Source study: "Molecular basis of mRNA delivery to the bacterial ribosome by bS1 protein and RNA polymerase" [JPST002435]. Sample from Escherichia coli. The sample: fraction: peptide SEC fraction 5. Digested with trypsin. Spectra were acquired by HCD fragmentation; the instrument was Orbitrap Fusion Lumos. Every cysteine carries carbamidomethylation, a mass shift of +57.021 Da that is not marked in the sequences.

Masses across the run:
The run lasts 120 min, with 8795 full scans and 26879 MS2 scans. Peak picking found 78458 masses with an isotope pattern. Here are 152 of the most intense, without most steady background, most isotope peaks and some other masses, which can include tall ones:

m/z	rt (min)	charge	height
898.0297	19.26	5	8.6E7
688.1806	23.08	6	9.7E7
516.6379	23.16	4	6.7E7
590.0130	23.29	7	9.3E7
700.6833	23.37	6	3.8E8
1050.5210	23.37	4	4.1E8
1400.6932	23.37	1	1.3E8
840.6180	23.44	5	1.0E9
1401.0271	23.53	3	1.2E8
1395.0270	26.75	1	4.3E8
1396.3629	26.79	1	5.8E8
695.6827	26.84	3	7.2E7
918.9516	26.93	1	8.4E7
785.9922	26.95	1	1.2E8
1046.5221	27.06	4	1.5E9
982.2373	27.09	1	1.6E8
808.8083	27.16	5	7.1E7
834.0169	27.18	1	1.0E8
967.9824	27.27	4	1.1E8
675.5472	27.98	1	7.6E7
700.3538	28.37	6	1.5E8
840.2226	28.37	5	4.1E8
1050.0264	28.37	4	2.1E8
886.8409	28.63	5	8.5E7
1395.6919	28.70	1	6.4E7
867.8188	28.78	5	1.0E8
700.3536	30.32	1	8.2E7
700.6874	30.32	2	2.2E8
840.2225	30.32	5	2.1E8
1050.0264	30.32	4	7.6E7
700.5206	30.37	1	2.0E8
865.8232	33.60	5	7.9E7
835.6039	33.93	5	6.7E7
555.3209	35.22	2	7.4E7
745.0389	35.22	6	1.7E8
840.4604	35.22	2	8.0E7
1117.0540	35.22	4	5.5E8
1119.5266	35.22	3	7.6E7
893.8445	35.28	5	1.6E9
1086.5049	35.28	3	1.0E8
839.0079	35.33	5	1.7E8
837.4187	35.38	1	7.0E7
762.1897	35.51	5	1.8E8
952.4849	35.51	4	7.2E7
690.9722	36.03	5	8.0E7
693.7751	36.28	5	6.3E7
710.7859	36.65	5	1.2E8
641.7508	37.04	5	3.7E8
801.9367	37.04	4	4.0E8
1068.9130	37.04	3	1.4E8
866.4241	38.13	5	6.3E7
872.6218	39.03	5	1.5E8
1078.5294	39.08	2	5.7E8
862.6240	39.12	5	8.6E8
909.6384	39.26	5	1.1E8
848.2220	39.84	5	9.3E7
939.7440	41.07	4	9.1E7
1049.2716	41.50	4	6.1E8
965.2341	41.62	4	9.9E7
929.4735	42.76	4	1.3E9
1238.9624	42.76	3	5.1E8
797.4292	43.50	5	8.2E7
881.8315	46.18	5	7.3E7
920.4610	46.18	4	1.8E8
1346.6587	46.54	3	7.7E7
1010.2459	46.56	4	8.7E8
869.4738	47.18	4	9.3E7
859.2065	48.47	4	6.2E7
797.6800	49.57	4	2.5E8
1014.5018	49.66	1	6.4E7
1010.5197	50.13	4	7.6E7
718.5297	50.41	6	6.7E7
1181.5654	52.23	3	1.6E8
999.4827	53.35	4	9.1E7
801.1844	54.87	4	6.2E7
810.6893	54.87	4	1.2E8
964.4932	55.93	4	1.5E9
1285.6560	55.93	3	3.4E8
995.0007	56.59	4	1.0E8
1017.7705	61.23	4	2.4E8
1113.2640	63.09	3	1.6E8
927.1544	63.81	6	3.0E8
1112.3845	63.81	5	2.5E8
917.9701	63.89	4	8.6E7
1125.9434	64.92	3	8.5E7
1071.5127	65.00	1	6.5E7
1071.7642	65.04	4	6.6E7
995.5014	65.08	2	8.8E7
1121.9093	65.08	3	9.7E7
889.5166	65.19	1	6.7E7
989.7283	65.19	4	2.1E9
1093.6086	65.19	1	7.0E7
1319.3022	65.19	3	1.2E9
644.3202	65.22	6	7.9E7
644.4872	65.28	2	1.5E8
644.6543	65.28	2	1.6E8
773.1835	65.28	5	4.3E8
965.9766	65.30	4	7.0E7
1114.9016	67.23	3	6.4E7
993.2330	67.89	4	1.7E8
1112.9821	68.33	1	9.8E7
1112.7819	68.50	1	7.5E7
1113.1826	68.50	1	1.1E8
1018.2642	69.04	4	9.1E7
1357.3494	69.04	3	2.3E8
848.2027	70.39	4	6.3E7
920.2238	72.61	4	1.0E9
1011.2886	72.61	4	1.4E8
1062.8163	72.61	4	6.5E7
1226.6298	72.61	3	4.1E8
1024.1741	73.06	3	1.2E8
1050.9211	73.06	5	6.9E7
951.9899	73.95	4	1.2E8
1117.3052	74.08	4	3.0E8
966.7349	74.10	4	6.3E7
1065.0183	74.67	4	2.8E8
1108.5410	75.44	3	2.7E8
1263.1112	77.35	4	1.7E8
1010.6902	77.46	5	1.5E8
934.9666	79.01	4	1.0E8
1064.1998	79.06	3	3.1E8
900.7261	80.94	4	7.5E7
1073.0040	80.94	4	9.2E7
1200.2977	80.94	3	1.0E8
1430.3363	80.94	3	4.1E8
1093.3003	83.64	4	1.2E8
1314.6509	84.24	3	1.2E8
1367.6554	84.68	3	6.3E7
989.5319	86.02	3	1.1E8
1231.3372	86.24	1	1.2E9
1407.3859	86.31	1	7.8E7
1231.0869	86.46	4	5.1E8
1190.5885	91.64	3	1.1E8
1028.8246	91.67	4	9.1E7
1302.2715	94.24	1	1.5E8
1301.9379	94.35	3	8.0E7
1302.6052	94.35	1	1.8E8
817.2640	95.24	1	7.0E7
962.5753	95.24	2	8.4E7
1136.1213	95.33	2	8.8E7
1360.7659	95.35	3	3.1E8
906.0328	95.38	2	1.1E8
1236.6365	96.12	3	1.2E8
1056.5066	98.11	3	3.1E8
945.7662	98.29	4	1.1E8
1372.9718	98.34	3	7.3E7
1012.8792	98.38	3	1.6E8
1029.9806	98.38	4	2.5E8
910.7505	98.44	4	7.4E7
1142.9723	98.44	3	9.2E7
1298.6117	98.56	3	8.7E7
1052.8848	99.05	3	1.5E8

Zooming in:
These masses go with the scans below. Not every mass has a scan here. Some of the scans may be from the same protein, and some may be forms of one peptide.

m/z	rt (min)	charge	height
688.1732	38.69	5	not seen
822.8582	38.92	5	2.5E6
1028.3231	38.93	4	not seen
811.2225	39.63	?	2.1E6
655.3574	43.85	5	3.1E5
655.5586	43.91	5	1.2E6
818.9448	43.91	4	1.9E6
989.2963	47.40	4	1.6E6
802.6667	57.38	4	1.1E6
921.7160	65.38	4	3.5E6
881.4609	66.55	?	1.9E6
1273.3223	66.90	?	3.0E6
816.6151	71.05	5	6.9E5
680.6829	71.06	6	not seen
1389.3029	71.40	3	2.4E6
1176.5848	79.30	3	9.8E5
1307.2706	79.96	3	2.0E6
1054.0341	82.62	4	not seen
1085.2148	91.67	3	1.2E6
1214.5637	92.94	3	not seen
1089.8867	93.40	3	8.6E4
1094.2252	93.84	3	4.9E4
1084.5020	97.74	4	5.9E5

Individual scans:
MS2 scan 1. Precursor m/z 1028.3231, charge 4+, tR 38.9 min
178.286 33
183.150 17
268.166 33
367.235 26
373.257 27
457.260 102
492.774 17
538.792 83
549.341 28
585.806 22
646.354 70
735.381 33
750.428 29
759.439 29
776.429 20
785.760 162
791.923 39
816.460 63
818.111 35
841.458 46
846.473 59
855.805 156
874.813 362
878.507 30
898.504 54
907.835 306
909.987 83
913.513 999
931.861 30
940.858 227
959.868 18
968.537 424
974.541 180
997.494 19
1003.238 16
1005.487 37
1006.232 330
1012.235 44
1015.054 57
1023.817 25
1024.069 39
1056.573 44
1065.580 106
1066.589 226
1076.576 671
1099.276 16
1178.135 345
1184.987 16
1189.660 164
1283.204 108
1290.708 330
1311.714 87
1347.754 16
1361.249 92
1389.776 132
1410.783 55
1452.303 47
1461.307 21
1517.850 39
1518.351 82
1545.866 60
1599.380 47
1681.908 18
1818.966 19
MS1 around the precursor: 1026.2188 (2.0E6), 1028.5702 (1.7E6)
Best hit: RLNTPPAPHGEGELIVHPITPQPIGVVTIYPGISADVVR (confidence 99%)
Protein: L-asparaginase 1 (ansA, P0A963)
Peak annotations:
  913.513 y9
  1076.576 y10
  874.813 b25+++
  1178.135 b22++
  1290.708 y12
  907.835 b26+++
  940.858 b27+++
  1066.589 b30+++
  974.541 b28+++
  1189.660 y11
  785.760 b22+++
  855.805 b24+++
  1389.776 y13
  1283.204 b24++
  1065.580 b20++
  457.260 y9++
  1361.249 b26++
  1311.714 b25++
  909.987 b17++
  538.792 y10++
  1518.351 b29++ iso1
  646.354 y6
  816.460 y8
  1545.866 y15
  1015.054 b19++
  1410.783 b27++
  1452.303 b28-H2O++
  1599.380 b30++
  841.458 b16++
  1012.235 b29+++
  1056.573 b20-H2O++
  1024.069 prec-NH3++++
  1517.850 b29++
  791.923 b15++
  818.111 b23+++
  268.166 int(PIG)
  735.381 b14++
  878.507 y17++
  759.439 y7
  750.428 b7
  373.257 y3
  367.235 int(PIGV)
  1023.817 prec-H2O++++
  585.806 b11++
  1461.307 b28++
  1818.966 b17
  1681.908 b16
  492.774 b9++

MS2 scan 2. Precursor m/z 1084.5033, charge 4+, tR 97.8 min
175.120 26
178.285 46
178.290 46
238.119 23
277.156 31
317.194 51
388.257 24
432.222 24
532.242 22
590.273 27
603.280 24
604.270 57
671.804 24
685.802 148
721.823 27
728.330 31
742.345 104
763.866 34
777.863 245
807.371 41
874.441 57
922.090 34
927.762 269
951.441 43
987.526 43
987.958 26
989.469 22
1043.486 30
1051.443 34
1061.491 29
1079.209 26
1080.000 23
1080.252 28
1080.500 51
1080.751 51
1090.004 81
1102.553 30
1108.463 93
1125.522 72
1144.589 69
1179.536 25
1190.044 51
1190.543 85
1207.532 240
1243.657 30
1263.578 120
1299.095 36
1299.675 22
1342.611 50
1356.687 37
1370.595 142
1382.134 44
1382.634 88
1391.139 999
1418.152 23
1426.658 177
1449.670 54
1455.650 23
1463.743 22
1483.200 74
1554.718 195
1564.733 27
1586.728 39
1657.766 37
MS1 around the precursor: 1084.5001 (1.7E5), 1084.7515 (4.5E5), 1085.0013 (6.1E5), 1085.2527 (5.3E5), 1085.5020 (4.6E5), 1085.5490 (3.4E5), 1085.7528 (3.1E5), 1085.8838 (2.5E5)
Best hit: FFHMMLDEGVYLAPSAFEAGFMSVAHSMEDINNTIDAAR (confidence 99%)
Protein: Glutamate-1-semialdehyde 2,1-aminomutase (hemL, P23893)
Peak annotations:
  1391.139 y26++
  927.762 y26+++
  777.863 b13++
  1207.532 b10
  1554.718 b13
  1426.658 y27++
  685.802 b11++
  1370.595 b11
  1263.578 y23++
  742.345 b12++
  1108.463 b9
  1382.634 y26-NH3++
  1190.543 y22++ iso1
  1090.004 y20++
  1483.200 y28++
  1125.522 y21++
  604.270 b10++
  874.441 y8
  1449.670 y13
  1080.500 prec-NH3++++ iso1
  1080.751 prec-NH3++++ iso2
  1190.044 y22++
  317.194 y3
  1342.611 y25++
  1382.134 y26-H2O++
  987.526 y9
  951.441 y27+++
  807.371 b6
  1586.728 y14
  1657.766 y15
  1299.095 y24++
  1051.443 b8
  277.156 int(YL)
  1043.486 b18++
  1102.553 y10
  1061.491 y19++
  1080.252 prec-NH3++++
  1564.733 y29++
  987.958 y18++
  175.120 y1
  1179.536 a10
  603.280 int(PSAFEA)
  432.222 y4
  1080.000 prec-H2O++++
  1418.152 y27-NH3++
  532.242 int(PSAFE)

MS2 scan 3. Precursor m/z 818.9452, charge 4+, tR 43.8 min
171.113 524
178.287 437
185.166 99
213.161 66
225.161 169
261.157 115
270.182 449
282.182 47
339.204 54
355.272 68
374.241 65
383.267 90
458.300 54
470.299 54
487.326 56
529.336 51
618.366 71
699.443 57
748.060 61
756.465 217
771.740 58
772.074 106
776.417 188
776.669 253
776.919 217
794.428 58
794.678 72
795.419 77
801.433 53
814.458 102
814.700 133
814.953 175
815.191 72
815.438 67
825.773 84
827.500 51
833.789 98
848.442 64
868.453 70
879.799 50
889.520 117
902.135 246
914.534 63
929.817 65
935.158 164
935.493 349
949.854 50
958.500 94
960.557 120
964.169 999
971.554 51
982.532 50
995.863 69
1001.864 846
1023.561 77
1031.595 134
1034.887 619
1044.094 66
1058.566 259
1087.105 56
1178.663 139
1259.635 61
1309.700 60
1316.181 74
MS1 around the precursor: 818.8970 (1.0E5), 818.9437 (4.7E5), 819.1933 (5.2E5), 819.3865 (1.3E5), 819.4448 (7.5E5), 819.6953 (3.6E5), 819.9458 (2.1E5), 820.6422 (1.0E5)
Best hit: VAVLSVTEGEDKPLKYPHMFAAASLMLLNK (confidence 99%)
Protein: Hydrogenase maturation factor HypB (hypB, P0AAN3)
Peak annotations:
  964.169 y26+++
  1001.864 y27+++
  1034.887 y28+++
  171.113 b2
  270.182 b3
  935.493 y25+++ iso1
  1058.566 y29+++
  776.669 y28++++ iso1
  902.135 y24+++
  776.919 y28++++ iso2
  776.417 y28++++
  935.158 y25+++
  1178.663 y11
  1031.595 y10
  960.557 y9
  889.520 y8
  261.157 y2
  772.074 b21+++ iso1
  185.166 int(VL-CO)
  383.267 b4
  795.419 b22+++
  618.366 y5
  868.453 y23+++
  355.272 a4
  213.161 int(VL)
  374.241 y3
  748.060 b20+++
  1309.700 y12
  771.740 b21+++
  1087.105 y19++
  487.326 y4
  470.299 b5
  982.532 b18++

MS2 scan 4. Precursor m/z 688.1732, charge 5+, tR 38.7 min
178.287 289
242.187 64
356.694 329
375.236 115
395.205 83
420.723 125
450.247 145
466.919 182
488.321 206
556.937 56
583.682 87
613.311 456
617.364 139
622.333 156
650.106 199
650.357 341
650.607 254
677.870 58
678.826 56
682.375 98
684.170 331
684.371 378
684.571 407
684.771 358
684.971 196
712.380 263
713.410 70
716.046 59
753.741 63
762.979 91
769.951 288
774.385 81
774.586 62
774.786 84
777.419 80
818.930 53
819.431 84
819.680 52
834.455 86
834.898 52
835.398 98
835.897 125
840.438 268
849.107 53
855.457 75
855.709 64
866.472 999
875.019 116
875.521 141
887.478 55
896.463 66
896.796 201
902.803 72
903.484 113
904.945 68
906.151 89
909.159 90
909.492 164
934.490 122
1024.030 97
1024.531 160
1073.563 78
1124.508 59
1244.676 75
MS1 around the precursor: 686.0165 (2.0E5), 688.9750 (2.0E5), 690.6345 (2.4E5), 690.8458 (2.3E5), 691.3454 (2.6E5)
Best hit: HALQYVQPGLALVGDAAHTIHPLAGQGVNLGYR (confidence 90%)
Protein: 3-demethoxyubiquinol 3-hydroxylase (ubiF, P75728)
Peak annotations:
  866.472 y26+++
  613.311 b5
  684.571 prec-H2O^5
  684.771 prec-NH3^5
  356.694 b6++
  840.438 b7
  712.380 b6
  684.971 prec-NH3^5 iso1
  909.492 y27+++ iso1
  1024.531 y20++ iso1
  622.333 y5
  450.247 b4
  420.723 b7++
  1024.030 y20++
  909.159 y27+++
  906.151 b27+++
  395.205 y3
  777.419 y23+++
  1073.563 y21++
  1244.676 y12
  753.741 y22+++
  716.046 y21+++

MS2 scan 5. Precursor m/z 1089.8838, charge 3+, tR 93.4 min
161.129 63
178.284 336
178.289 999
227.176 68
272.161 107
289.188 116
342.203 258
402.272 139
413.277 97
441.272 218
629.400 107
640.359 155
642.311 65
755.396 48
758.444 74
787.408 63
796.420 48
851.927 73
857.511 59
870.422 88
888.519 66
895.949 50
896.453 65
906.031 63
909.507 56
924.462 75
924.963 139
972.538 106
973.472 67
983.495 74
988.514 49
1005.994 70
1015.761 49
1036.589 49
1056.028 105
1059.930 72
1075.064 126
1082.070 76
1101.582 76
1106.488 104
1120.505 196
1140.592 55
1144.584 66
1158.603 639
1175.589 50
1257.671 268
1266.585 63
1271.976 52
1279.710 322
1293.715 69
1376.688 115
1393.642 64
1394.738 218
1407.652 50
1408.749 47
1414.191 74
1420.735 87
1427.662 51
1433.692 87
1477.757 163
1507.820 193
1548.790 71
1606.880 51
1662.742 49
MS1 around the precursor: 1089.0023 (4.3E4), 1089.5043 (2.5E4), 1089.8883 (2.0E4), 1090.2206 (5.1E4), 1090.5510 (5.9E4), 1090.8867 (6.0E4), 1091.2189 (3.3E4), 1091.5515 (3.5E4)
Best hit: no confident match

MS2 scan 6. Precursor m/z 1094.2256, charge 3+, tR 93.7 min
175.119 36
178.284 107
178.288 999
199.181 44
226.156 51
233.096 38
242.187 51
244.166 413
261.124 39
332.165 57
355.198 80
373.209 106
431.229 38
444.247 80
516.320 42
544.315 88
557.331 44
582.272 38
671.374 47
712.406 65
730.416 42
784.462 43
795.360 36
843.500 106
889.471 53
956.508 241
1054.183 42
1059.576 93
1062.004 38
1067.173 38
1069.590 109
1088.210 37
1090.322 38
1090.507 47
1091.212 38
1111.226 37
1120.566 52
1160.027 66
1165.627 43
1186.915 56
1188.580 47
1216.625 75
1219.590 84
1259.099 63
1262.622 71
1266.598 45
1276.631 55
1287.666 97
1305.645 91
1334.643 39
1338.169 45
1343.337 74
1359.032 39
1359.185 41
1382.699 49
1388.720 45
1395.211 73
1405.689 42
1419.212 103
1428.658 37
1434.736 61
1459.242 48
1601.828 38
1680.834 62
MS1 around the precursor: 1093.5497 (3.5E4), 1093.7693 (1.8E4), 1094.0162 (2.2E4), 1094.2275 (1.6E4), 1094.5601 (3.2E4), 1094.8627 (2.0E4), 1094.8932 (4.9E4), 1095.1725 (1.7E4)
Best hit: GLPYISVLTDPTMGGVSASFAM(ox)LGDLNIAEPK (confidence 99%)
Protein: Acetyl-coenzyme A carboxylase carboxyl transferase subunit beta (accD, P0A9Q6)
Peak annotations:
  244.166 y2
  956.508 y9
  1069.590 y10
  843.500 b8
  373.209 y3
  1287.666 y12
  1059.576 b10
  544.315 b5
  1219.590 y24++
  355.198 y3-H2O
  444.247 y4
  1216.625 y11
  712.406 b7-H2O
  1434.736 y13
  332.165 int(AM(ox)L)
  226.156 y2-H2O
  671.374 y6
  1388.720 b13
  557.331 y5
  784.462 y7
  516.320 a5
  730.416 b7
  431.229 b4
  1601.828 b16

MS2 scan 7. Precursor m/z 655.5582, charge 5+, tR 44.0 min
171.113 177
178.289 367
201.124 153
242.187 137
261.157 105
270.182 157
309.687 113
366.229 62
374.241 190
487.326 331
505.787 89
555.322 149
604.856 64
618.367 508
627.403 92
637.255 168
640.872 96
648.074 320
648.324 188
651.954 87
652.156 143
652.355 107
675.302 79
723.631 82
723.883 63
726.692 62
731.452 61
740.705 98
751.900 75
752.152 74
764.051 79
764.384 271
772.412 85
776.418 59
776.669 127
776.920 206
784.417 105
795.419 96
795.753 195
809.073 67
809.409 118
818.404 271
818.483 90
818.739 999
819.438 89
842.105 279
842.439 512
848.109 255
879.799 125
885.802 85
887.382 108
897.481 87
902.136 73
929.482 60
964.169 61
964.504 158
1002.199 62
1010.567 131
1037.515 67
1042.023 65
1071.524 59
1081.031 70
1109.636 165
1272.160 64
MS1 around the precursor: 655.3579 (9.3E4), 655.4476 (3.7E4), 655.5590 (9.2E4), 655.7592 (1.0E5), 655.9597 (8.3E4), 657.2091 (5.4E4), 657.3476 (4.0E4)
Best hit: VAVLSVTEGEDKPLKYPHMFAAASLMLLNK as its M+1 isotope (confidence 90%)
Protein: Hydrogenase maturation factor HypB (hypB, P0AAN3)
Peak annotations:
  618.367 y5
  487.326 y4
  848.109 b24+++
  795.753 b22+++ iso1
  374.241 y3
  171.113 b2
  964.504 y26+++ iso1
  270.182 b3
  652.156 prec-NH3^5 iso1
  242.187 a3
  309.687 y5++
  652.355 prec-NH3^5 iso2
  261.157 y2
  795.419 b22+++
  818.483 y7
  651.954 prec-NH3^5
  885.802 b25+++
  772.412 y14++
  902.136 y24+++
  723.883 y13++
  366.229 y6++
  964.169 y26+++
  731.452 y6
  929.482 b26+++

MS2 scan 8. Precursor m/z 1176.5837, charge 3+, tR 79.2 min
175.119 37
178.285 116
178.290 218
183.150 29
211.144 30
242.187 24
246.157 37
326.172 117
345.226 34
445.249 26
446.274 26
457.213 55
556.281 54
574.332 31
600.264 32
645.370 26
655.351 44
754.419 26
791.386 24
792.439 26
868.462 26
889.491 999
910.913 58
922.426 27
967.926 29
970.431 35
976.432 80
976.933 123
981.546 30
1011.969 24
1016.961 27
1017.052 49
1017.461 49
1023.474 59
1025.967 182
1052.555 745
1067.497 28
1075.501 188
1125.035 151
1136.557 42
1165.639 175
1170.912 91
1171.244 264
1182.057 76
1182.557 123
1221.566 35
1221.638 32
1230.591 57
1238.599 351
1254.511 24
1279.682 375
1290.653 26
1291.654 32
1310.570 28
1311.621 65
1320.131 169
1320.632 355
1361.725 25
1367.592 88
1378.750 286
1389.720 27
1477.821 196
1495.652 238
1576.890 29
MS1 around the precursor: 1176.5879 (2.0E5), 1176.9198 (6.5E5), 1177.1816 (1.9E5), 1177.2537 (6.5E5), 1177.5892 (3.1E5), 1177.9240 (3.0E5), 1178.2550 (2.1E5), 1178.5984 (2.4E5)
Best hit: GQDDAIMEEHQIQPIDMVVVNLYPFAQTVAR (confidence 99%)
Protein: Bifunctional purine biosynthesis protein PurH (purH, Q8X611)
Peak annotations:
  889.491 y8
  1052.555 y9
  1279.682 y11
  1320.632 b23++ iso1
  1238.599 b22++
  1378.750 y12
  1171.244 prec-NH3+++ iso1
  1495.652 b13
  1477.821 y13
  1075.501 b19++
  1025.967 b18++
  1165.639 y10
  1320.131 b23++
  1125.035 b20++
  976.933 b17++ iso1
  1182.557 b21++ iso1
  326.172 int(PID)
  1170.912 prec-NH3+++
  1367.592 b12
  976.432 b17++
  1182.057 b21++
  1311.621 b23-NH3++
  910.913 b16++
  457.213 int(PIDM)
  556.281 int(PIDMV)
  1017.461 b18-NH3++
  1017.052 y18++
  655.351 int(PIDMVV)
  175.119 y1
  246.157 y2
  345.226 y3
  600.264 b6
  574.332 y5
  211.144 int(PI)
  1576.890 y14
  967.926 b17-NH3++
  183.150 int(PI-CO)
  1016.961 b18-H2O++
  792.439 y7
  645.370 y6
  446.274 y4
  445.249 y8++
  1361.725 y12-NH3
  1254.511 b11

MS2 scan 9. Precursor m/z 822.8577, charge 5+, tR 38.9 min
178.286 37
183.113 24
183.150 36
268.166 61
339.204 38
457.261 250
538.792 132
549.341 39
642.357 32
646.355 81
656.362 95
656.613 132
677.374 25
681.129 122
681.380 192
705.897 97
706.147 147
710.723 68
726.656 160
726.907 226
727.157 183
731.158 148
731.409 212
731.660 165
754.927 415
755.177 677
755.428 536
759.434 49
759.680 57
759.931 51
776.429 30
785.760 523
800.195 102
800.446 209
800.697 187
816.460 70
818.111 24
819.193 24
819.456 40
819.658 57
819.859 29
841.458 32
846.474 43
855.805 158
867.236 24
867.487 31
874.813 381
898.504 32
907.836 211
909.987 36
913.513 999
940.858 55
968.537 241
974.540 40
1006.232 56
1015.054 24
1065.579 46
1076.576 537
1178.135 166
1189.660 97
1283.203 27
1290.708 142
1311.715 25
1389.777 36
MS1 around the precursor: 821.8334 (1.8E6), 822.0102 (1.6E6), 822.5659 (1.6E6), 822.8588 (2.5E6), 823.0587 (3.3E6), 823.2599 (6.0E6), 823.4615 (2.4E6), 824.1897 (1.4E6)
The same neutral mass as scan 1, in a different charge state and at about the same time. Shared peaks include that scan's y8, y9, y9++, y10, y10++, y11, y12 and y13.
Best hit: RLNTPPAPHGEGELIVHPITPQPIGVVTIYPGISADVVR (confidence 90%)
Protein: L-asparaginase 1 (ansA, P0A963)
Peak annotations:
  913.513 y9
  1076.576 y10
  785.760 b22+++
  874.813 b25+++
  457.261 y9++
  907.836 b26+++
  1178.135 b22++
  855.805 b24+++
  1290.708 y12
  538.792 y10++
  1189.660 y11
  646.355 y6
  816.460 y8
  710.723 b20+++
  268.166 int(PIG)
  819.658 prec-NH3^5 iso1
  940.858 b27+++
  759.434 y7
  1065.579 b20++
  974.540 b28+++
  819.456 prec-NH3^5
  339.204 int(QPI)
  1389.777 y13
  909.987 b17++
  841.458 b16++
  819.859 prec-NH3^5 iso2
  1283.203 b24++
  1311.715 b25++
  818.111 b23+++
  1015.054 b19++

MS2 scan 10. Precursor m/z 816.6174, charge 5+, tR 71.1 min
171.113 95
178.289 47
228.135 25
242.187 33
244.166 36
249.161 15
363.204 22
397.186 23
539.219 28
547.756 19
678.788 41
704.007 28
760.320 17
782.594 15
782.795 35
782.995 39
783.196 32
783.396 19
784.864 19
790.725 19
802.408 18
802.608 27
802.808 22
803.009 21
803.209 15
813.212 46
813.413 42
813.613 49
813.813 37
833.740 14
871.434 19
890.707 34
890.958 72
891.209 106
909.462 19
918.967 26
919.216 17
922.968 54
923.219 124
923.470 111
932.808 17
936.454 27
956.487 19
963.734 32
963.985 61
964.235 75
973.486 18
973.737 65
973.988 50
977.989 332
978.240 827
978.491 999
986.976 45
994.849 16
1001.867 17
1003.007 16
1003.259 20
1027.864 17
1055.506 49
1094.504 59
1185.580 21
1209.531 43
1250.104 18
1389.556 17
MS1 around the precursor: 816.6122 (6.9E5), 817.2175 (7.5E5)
Best hit: AVGYEGNAHVTIAALIEFIHTATLLHDDVVDESDMRR (confidence 90%)
Protein: Octaprenyl diphosphate synthase (ispB, P0AD57)
Peak annotations:
  171.113 b2
  813.613 prec-NH3^5 iso2
  1055.506 y18++
  813.212 prec-NH3^5
  986.976 y17++
  813.413 prec-NH3^5 iso1
  782.995 y35^5 iso2
  813.813 prec-NH3^5 iso3
  782.795 y35^5 iso1
  783.196 y35^5 iso3
  704.007 y18+++
  936.454 y16++
  802.608 y36^5 iso1
  228.135 b3
  397.186 y6++
  802.808 y36^5 iso2
  803.009 y36^5 iso3
  1185.580 y20++
  790.725 y20+++
  956.487 y25+++
  784.864 y13-H2O++
  871.434 y22+++
  1250.104 y21++
  802.408 y36^5
  1027.864 y27+++
  932.808 y24+++
  782.594 y35^5
  833.740 y21+++

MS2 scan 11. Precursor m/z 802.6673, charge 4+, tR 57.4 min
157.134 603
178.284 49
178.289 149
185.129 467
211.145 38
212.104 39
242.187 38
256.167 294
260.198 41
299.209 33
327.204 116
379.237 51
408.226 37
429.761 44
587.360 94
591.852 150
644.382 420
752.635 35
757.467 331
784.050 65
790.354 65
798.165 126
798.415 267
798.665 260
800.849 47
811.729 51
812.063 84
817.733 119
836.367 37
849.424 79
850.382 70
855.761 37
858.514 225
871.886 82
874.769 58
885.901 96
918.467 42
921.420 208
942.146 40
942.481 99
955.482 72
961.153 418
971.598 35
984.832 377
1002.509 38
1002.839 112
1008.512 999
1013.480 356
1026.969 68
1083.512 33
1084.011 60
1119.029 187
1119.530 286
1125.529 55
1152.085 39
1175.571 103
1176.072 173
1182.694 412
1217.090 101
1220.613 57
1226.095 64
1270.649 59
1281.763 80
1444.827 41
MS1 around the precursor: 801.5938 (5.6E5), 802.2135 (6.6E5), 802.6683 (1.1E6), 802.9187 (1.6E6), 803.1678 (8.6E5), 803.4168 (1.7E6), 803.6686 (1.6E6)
Best hit: ALAAGADVVHFDVMDNHYVPNLTIGPMVLK (confidence 99%)
Protein: Ribulose-phosphate 3-epimerase (rpe, P0AG09)
Peak annotations:
  1008.512 y28+++
  157.134 a2
  185.129 b2
  644.382 y6
  961.153 y26+++
  1182.694 y11
  984.832 y27+++
  1013.480 b19++
  757.467 y7
  256.167 b3
  1119.530 b21++ iso1
  798.415 prec-NH3++++
  798.665 prec-NH3++++ iso1
  858.514 y8
  1119.029 b21++
  1176.072 b22++ iso1
  591.852 y11++
  798.165 prec-H2O++++
  817.733 b23+++
  327.204 b4
  1175.571 b22++
  1217.090 b23-H2O++
  942.481 y25+++ iso1
  587.360 y5
  1281.763 y12
  784.050 b22+++
  1226.095 b23++
  1220.613 y21++
  379.237 y7++
  429.761 y8++
  918.467 y24+++
  1444.827 y13
  260.198 y2
  942.146 y25+++
  1152.085 y20++
  212.104 int(PN)
  242.187 y2-H2O
  971.598 y9
  299.209 a4

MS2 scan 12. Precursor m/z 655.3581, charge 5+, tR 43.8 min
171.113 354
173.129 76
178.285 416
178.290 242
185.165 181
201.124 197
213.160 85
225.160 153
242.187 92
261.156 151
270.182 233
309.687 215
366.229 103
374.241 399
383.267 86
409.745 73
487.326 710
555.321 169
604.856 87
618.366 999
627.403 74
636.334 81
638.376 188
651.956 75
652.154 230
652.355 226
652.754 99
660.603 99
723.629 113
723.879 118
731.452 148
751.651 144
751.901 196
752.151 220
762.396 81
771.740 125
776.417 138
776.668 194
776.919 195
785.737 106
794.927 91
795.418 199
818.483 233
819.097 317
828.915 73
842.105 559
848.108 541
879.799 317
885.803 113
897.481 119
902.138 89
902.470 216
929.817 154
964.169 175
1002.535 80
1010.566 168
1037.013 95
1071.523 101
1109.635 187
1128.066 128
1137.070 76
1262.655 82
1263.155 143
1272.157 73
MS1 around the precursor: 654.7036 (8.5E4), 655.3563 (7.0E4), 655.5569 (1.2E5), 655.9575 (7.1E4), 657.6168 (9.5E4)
Same neutral mass as scan 3, at another charge and at about the same time. Recurring here: scan 3's b21+++, b22+++, y2, y3, y4, y5, y24+++ and y26+++.
Best hit: VAVLSVTEGEDKPLKYPHMFAAASLMLLNK (confidence 90%)
Protein: Hydrogenase maturation factor HypB (hypB, P0AAN3)
Peak annotations:
  618.366 y5
  487.326 y4
  848.108 b24+++
  374.241 y3
  171.113 b2
  819.097 b23+++
  818.483 y7
  270.182 b3
  652.154 prec-NH3^5 iso1
  652.355 prec-NH3^5 iso2
  902.470 y24+++ iso1
  309.687 y5++
  795.418 b22+++
  201.124 int(LS)
  185.165 int(VL-CO)
  964.169 y26+++
  261.156 y2
  731.452 y6
  1263.155 b24-NH3++
  771.740 b21+++
  723.879 y13++
  885.803 b25+++
  366.229 y6++
  242.187 a3
  902.138 y24+++
  383.267 b4
  213.160 int(VL)
  1262.655 b24-H2O++
  173.129 int(LS-CO)
  651.956 prec-NH3^5
  409.745 y7++

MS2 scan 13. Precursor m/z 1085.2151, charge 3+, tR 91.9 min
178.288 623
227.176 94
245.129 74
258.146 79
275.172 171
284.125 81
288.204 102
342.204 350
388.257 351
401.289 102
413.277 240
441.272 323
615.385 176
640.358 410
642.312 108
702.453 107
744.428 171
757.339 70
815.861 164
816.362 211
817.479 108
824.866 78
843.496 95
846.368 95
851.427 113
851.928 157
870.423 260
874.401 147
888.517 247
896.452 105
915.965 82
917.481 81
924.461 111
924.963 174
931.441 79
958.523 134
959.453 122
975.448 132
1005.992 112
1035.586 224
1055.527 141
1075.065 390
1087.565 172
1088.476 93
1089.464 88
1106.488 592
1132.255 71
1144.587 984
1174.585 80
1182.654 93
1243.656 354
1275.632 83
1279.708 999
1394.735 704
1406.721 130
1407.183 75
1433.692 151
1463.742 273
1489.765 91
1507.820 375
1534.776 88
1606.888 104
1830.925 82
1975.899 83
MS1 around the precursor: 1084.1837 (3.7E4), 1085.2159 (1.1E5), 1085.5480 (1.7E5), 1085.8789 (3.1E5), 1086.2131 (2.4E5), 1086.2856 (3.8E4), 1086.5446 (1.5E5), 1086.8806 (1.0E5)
Best hit: LLDVPFTMADATTLTEAGYVGEDVENIIQK (confidence 99%)
Protein: ATP-dependent Clp protease ATP-binding subunit ClpX (clpX, P0A6H3)
Peak annotations:
  1144.587 y10
  1243.656 y11
  388.257 y3
  342.204 b3
  441.272 b4
  1463.742 y13
  413.277 a4
  615.385 y5
  1087.565 y9
  275.172 y2
  744.428 y6
  958.523 y8
  1406.721 y12
  843.496 y7
  227.176 b2
  1489.765 b14
  1534.776 y14
  1275.632 b12
  917.481 b8
  1174.585 b11
  258.146 y2-NH3
  1407.183 y26++
Likely co-fragmented peptide: GINESDM(ox)VLMPDASTAVIDPFFADSTLIIR, charge 3, m/z 1085.54; its peaks: y2 288.204, y3 401.289, y6 702.453, y7 817.479, y8 888.517, b9 975.448, y9 1035.586, b10 1106.488, y10 1182.654, y11 1279.708, y12 1394.735, y13 1507.820, y14 1606.888, b19 1975.899

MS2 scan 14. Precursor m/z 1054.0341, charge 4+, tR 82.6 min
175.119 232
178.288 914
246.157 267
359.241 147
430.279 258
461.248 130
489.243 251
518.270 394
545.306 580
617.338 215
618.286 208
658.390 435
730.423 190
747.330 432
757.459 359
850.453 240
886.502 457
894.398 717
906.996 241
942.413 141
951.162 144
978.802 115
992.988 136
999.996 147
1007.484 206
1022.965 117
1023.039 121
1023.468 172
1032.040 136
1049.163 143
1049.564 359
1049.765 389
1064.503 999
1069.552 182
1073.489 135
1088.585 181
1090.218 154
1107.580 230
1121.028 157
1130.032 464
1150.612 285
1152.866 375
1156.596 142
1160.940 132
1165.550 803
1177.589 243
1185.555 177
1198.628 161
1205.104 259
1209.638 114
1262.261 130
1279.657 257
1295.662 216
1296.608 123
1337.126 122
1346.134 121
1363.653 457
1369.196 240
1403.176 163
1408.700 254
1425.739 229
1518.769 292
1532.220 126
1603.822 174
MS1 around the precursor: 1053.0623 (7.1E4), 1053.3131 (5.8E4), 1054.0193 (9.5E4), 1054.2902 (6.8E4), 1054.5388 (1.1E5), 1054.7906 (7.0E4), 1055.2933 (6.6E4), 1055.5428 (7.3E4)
Best hit: GSVAVLIKDEEGKEMILSYLNQGDFIGELGLFEEGQER (confidence 90%)
Protein: cAMP-activated global transcriptional regulator CRP (crp, P0ACK0)
Peak annotations:
  1064.503 y9
  894.398 y7
  1363.653 y12
  747.330 y6
  1518.769 b28++
  489.243 y4
  1177.589 y10
  906.996 b17++
  850.453 b16++
  1369.196 b25++
  175.119 y1
  1425.739 b26++
  1295.662 b24++
  618.286 y5
  1007.484 y8
  1069.552 b30+++
  1088.585 b20++
  1603.822 b30++
  1198.628 b12
  1032.040 b19++
  1023.039 b19-H2O++
  1209.638 b22++

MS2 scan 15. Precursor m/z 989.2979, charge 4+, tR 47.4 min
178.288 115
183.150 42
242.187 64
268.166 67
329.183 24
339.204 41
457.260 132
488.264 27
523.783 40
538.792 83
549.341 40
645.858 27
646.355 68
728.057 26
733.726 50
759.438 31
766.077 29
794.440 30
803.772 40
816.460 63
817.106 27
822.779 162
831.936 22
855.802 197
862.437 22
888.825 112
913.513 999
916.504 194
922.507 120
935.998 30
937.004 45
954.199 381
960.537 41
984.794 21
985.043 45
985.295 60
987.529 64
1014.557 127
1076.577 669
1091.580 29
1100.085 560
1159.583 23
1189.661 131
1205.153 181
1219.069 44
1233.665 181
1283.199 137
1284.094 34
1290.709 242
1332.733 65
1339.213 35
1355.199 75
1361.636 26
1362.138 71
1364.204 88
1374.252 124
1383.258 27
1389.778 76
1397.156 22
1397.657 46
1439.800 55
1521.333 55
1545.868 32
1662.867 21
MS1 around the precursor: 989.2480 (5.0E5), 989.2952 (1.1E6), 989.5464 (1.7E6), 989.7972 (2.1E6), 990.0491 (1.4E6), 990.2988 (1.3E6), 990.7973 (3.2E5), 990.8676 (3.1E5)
Against scan 9, the neutral mass is about 156.09 Da lighter. Recurring here: that scan's y8, y9, y9++, y10, y10++, y11, y12 and y13. Shifted by that mass, divided by the ion's charge: scan 9's b17++ to 831.936 (b16++ here), b19++ to 937.004 (b18++ here), b20++ to 987.529 (b19++ here), b22++ to 1100.085 (b21++ here), b22+++ to 733.726 (b21+++ here).
Best hit: LNTPPAPHGEGELIVHPITPQPIGVVTIYPGISADVVR (confidence 90%)
Protein: L-asparaginase 1 (ansA, P0A963)
Peak annotations:
  913.513 y9
  1076.577 y10
  1100.085 b21++
  1290.709 y12
  855.802 b25+++
  1233.665 b24++
  1205.153 b23++
  822.779 b24+++
  1283.199 b25++
  457.260 y9++
  1189.661 y11
  1014.557 b29+++
  1374.252 b27-H2O++
  922.507 b27+++
  888.825 b26+++
  538.792 y10++
  1389.778 y13
  646.355 y6
  268.166 int(PIG)
  1332.733 b26++
  987.529 b19++
  816.460 y8
  985.295 prec-NH3++++ iso1
  1439.800 b28++
  1521.333 b29++
  733.726 b21+++
  985.043 prec-NH3++++
  937.004 b18++
  339.204 int(QPI)
  803.772 b23+++
  1545.868 y15
  759.438 y7
  766.077 b22+++
  1091.580 b21-NH3++
  645.858 y12++
  1383.258 b27++
  329.183 b3
  831.936 b16++
  984.794 prec-H2O++++
  1662.867 b16

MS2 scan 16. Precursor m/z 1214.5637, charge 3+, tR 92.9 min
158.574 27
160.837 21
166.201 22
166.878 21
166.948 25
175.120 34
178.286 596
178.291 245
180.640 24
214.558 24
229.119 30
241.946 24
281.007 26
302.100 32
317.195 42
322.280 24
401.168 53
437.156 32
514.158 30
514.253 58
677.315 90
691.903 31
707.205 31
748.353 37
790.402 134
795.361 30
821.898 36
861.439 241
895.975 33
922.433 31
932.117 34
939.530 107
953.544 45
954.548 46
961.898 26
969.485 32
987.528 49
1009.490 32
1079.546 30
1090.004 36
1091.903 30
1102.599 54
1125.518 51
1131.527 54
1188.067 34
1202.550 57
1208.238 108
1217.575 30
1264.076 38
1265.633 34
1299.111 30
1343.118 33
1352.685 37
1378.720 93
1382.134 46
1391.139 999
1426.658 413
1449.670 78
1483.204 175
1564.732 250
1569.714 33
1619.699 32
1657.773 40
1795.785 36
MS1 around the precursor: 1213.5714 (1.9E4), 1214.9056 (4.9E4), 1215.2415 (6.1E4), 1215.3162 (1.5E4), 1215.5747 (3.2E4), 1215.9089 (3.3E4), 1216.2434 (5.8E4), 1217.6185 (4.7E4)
Against scan 2, the neutral mass is about 693.31 Da lighter. Recurring here: scan 2's y13, y15, y20++, y21++, y26++, y27++, y28++ and y29++.
Best hit: LDEGVYLAPSAFEAGFMSVAHSMEDINNTIDAAR (confidence 90%)
Protein: Glutamate-1-semialdehyde 2,1-aminomutase (hemL, P23893)
Peak annotations:
  1391.139 y26++
  1426.658 y27++
  1564.732 y29++
  861.439 b8
  1483.204 y28++
  790.402 b7
  677.315 b6
  1449.670 y13
  514.253 b5
  1131.527 b22-H2O++
  401.168 int(DEGV)
  1125.518 y21++
  987.528 y9
  1382.134 y26-H2O++
  317.195 y3
  1657.773 y15
  1090.004 y20++
  175.120 y1
  1569.714 y14-NH3
  302.100 int(DEG)
  922.433 y17++
  229.119 b2

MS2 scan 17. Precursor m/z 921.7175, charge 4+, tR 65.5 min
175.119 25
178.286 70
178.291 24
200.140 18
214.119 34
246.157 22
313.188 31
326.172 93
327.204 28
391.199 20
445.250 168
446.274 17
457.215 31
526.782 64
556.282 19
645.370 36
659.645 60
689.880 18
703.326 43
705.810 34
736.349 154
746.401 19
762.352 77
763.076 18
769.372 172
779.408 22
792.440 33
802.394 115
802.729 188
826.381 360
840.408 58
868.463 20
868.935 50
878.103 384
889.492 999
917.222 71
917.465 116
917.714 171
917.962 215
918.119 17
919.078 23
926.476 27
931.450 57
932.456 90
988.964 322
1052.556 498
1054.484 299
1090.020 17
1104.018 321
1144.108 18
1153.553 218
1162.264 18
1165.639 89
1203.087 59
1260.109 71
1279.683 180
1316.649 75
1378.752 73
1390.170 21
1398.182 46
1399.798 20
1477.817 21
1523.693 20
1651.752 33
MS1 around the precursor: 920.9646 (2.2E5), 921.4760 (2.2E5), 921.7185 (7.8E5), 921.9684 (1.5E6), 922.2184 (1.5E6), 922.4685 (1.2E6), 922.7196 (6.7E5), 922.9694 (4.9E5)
Against scan 8, the neutral mass is about 156.11 Da heavier. Recurring here: that scan's y7, y8, y8++, y9, y10, y11, y12 and y13. Moved by the same mass, divided by the ion's charge: that scan's b12 to 1523.693 (b13 here), b13 to 1651.752 (b14 here), b16++ to 988.964 (b17++ here), b17++ to 1054.484 (b18++ here), b18++ to 1104.018 (b19++ here).
Best hit: RGQDDAIMEEHQIQPIDMVVVNLYPFAQTVAR (confidence 99%)
Protein: Bifunctional purine biosynthesis protein PurH (purH, Q8X611)
Peak annotations:
  889.492 y8
  1052.556 y9
  878.103 b23+++
  826.381 b14++
  988.964 b17++
  1104.018 b19++
  1054.484 b18++
  1153.553 b20++
  917.962 prec-NH3++++ iso2
  802.729 b21+++ iso1
  1279.683 y11
  769.372 b20+++
  917.714 prec-NH3++++ iso1
  445.250 y8++
  736.349 b19+++
  917.465 prec-NH3++++
  802.394 b21+++
  326.172 int(PID)
  932.456 b24+++
  1165.639 y10
  762.352 b13++
  1316.649 b23++
  1378.752 y12
  917.222 prec-H2O++++
  1260.109 b22++
  526.782 y9++
  659.645 b17+++
  1203.087 b21++
  840.408 b22+++
  931.450 b16++
  1398.182 b24++
  703.326 b18+++
  645.370 y6
  214.119 int(VN)
  705.810 b12++
  792.440 y7
  1651.752 b14
  313.188 int(VVN)
  457.215 b4
  327.204 int(VNL)
  175.119 y1
  246.157 y2
  1477.817 y13
  1523.693 b13
  391.199 int(NLY)
  556.282 int(PIDMV)
  689.880 y12++
  446.274 y4

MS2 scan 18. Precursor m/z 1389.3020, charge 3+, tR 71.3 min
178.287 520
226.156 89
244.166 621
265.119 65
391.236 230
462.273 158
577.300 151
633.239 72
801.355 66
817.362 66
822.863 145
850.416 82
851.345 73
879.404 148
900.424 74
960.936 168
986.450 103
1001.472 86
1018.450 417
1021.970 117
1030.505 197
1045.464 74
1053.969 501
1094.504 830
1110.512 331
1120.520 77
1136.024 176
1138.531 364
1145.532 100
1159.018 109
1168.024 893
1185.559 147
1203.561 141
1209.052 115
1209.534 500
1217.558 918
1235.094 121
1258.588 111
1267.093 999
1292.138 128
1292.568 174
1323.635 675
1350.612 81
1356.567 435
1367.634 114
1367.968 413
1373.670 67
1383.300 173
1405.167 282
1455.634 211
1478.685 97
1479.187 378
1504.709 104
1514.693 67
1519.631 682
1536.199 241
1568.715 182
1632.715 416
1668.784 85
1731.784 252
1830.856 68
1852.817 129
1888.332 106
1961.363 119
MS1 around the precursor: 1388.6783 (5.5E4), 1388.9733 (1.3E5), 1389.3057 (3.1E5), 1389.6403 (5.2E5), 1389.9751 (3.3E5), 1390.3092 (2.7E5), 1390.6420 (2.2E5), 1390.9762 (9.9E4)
Best hit: no peptide assigned

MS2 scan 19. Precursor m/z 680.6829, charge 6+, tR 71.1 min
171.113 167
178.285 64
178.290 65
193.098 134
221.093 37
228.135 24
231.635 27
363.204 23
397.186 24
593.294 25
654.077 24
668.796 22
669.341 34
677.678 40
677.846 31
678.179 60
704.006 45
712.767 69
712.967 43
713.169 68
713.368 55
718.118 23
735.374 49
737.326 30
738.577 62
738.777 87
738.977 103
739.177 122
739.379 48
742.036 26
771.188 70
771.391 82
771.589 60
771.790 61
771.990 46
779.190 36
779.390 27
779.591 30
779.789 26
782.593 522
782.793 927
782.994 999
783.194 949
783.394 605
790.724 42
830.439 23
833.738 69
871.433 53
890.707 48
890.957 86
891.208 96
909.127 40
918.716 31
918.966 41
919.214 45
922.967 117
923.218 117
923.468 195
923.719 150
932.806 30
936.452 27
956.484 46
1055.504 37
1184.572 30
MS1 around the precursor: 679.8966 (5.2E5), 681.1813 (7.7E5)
Same neutral mass as scan 10, at another charge and at about the same time. Shared peaks include scan 10's y16++, y18++, y18+++, y20+++, y21+++, y22+++, y24+++ and y25+++.
Best hit: AVGYEGNAHVTIAALIEFIHTATLLHDDVVDESDMRR (confidence 90%)
Protein: Octaprenyl diphosphate synthase (ispB, P0AD57)
Peak annotations:
  171.113 b2
  833.738 y21+++
  871.433 y22+++
  956.484 y25+++
  704.006 y18+++
  790.724 y20+++
  909.127 y23+++
  677.678 prec-H2O^6
  1055.504 y18++
  677.846 b14++
  737.326 y12++
  932.806 y24+++
  231.635 y3++
  936.452 y16++
  228.135 b3
  397.186 y6++
  668.796 y11++

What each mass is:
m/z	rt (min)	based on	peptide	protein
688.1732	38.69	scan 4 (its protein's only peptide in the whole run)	HALQYVQPGLALVGDAAHTIHPLAGQGVNLGYR	ubiF (rests on one peptide)
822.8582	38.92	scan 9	RLNTPPAPHGEGELIVHPITPQPIGVVTIYPGISADVVR	ansA
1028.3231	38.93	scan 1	RLNTPPAPHGEGELIVHPITPQPIGVVTIYPGISADVVR	ansA
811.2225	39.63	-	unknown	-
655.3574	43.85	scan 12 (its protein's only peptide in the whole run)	VAVLSVTEGEDKPLKYPHMFAAASLMLLNK	hypB (rests on one peptide)
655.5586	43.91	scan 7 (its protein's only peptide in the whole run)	VAVLSVTEGEDKPLKYPHMFAAASLMLLNK as its M+1 isotope	hypB (rests on one peptide)
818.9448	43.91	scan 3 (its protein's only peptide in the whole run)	VAVLSVTEGEDKPLKYPHMFAAASLMLLNK	hypB (rests on one peptide)
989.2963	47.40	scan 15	LNTPPAPHGEGELIVHPITPQPIGVVTIYPGISADVVR	ansA
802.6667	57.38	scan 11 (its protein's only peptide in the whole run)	ALAAGADVVHFDVMDNHYVPNLTIGPMVLK	rpe (rests on one peptide)
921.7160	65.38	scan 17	RGQDDAIMEEHQIQPIDMVVVNLYPFAQTVAR	purH
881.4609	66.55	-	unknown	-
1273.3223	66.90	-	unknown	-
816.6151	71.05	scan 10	AVGYEGNAHVTIAALIEFIHTATLLHDDVVDESDMRR	ispB
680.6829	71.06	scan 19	AVGYEGNAHVTIAALIEFIHTATLLHDDVVDESDMRR	ispB
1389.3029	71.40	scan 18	unknown	-
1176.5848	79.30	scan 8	GQDDAIMEEHQIQPIDMVVVNLYPFAQTVAR	purH
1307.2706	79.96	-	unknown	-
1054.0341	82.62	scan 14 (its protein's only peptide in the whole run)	GSVAVLIKDEEGKEMILSYLNQGDFIGELGLFEEGQER	crp (rests on one peptide)
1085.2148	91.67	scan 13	LLDVPFTMADATTLTEAGYVGEDVENIIQK	clpX
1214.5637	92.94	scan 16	LDEGVYLAPSAFEAGFMSVAHSMEDINNTIDAAR	hemL
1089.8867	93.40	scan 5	unknown	-
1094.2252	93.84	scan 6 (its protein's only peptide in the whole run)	GLPYISVLTDPTMGGVSASFAM(ox)LGDLNIAEPK	accD (rests on one peptide)
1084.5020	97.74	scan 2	FFHMMLDEGVYLAPSAFEAGFMSVAHSMEDINNTIDAAR	hemL

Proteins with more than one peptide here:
- Scans 1, 9 and 15: 2 peptides of L-asparaginase 1 (ansA, P0A963). These scans cover residues 189-227 of its 338 residues.
- Scans 2 and 16: 2 peptides of Glutamate-1-semialdehyde 2,1-aminomutase (hemL, P23893). These scans cover residues 382-420 of its 426 residues.
- Scans 8 and 17: 2 peptides of Bifunctional purine biosynthesis protein PurH (purH, Q8X611). These scans cover residues 83-114 of its 529 residues.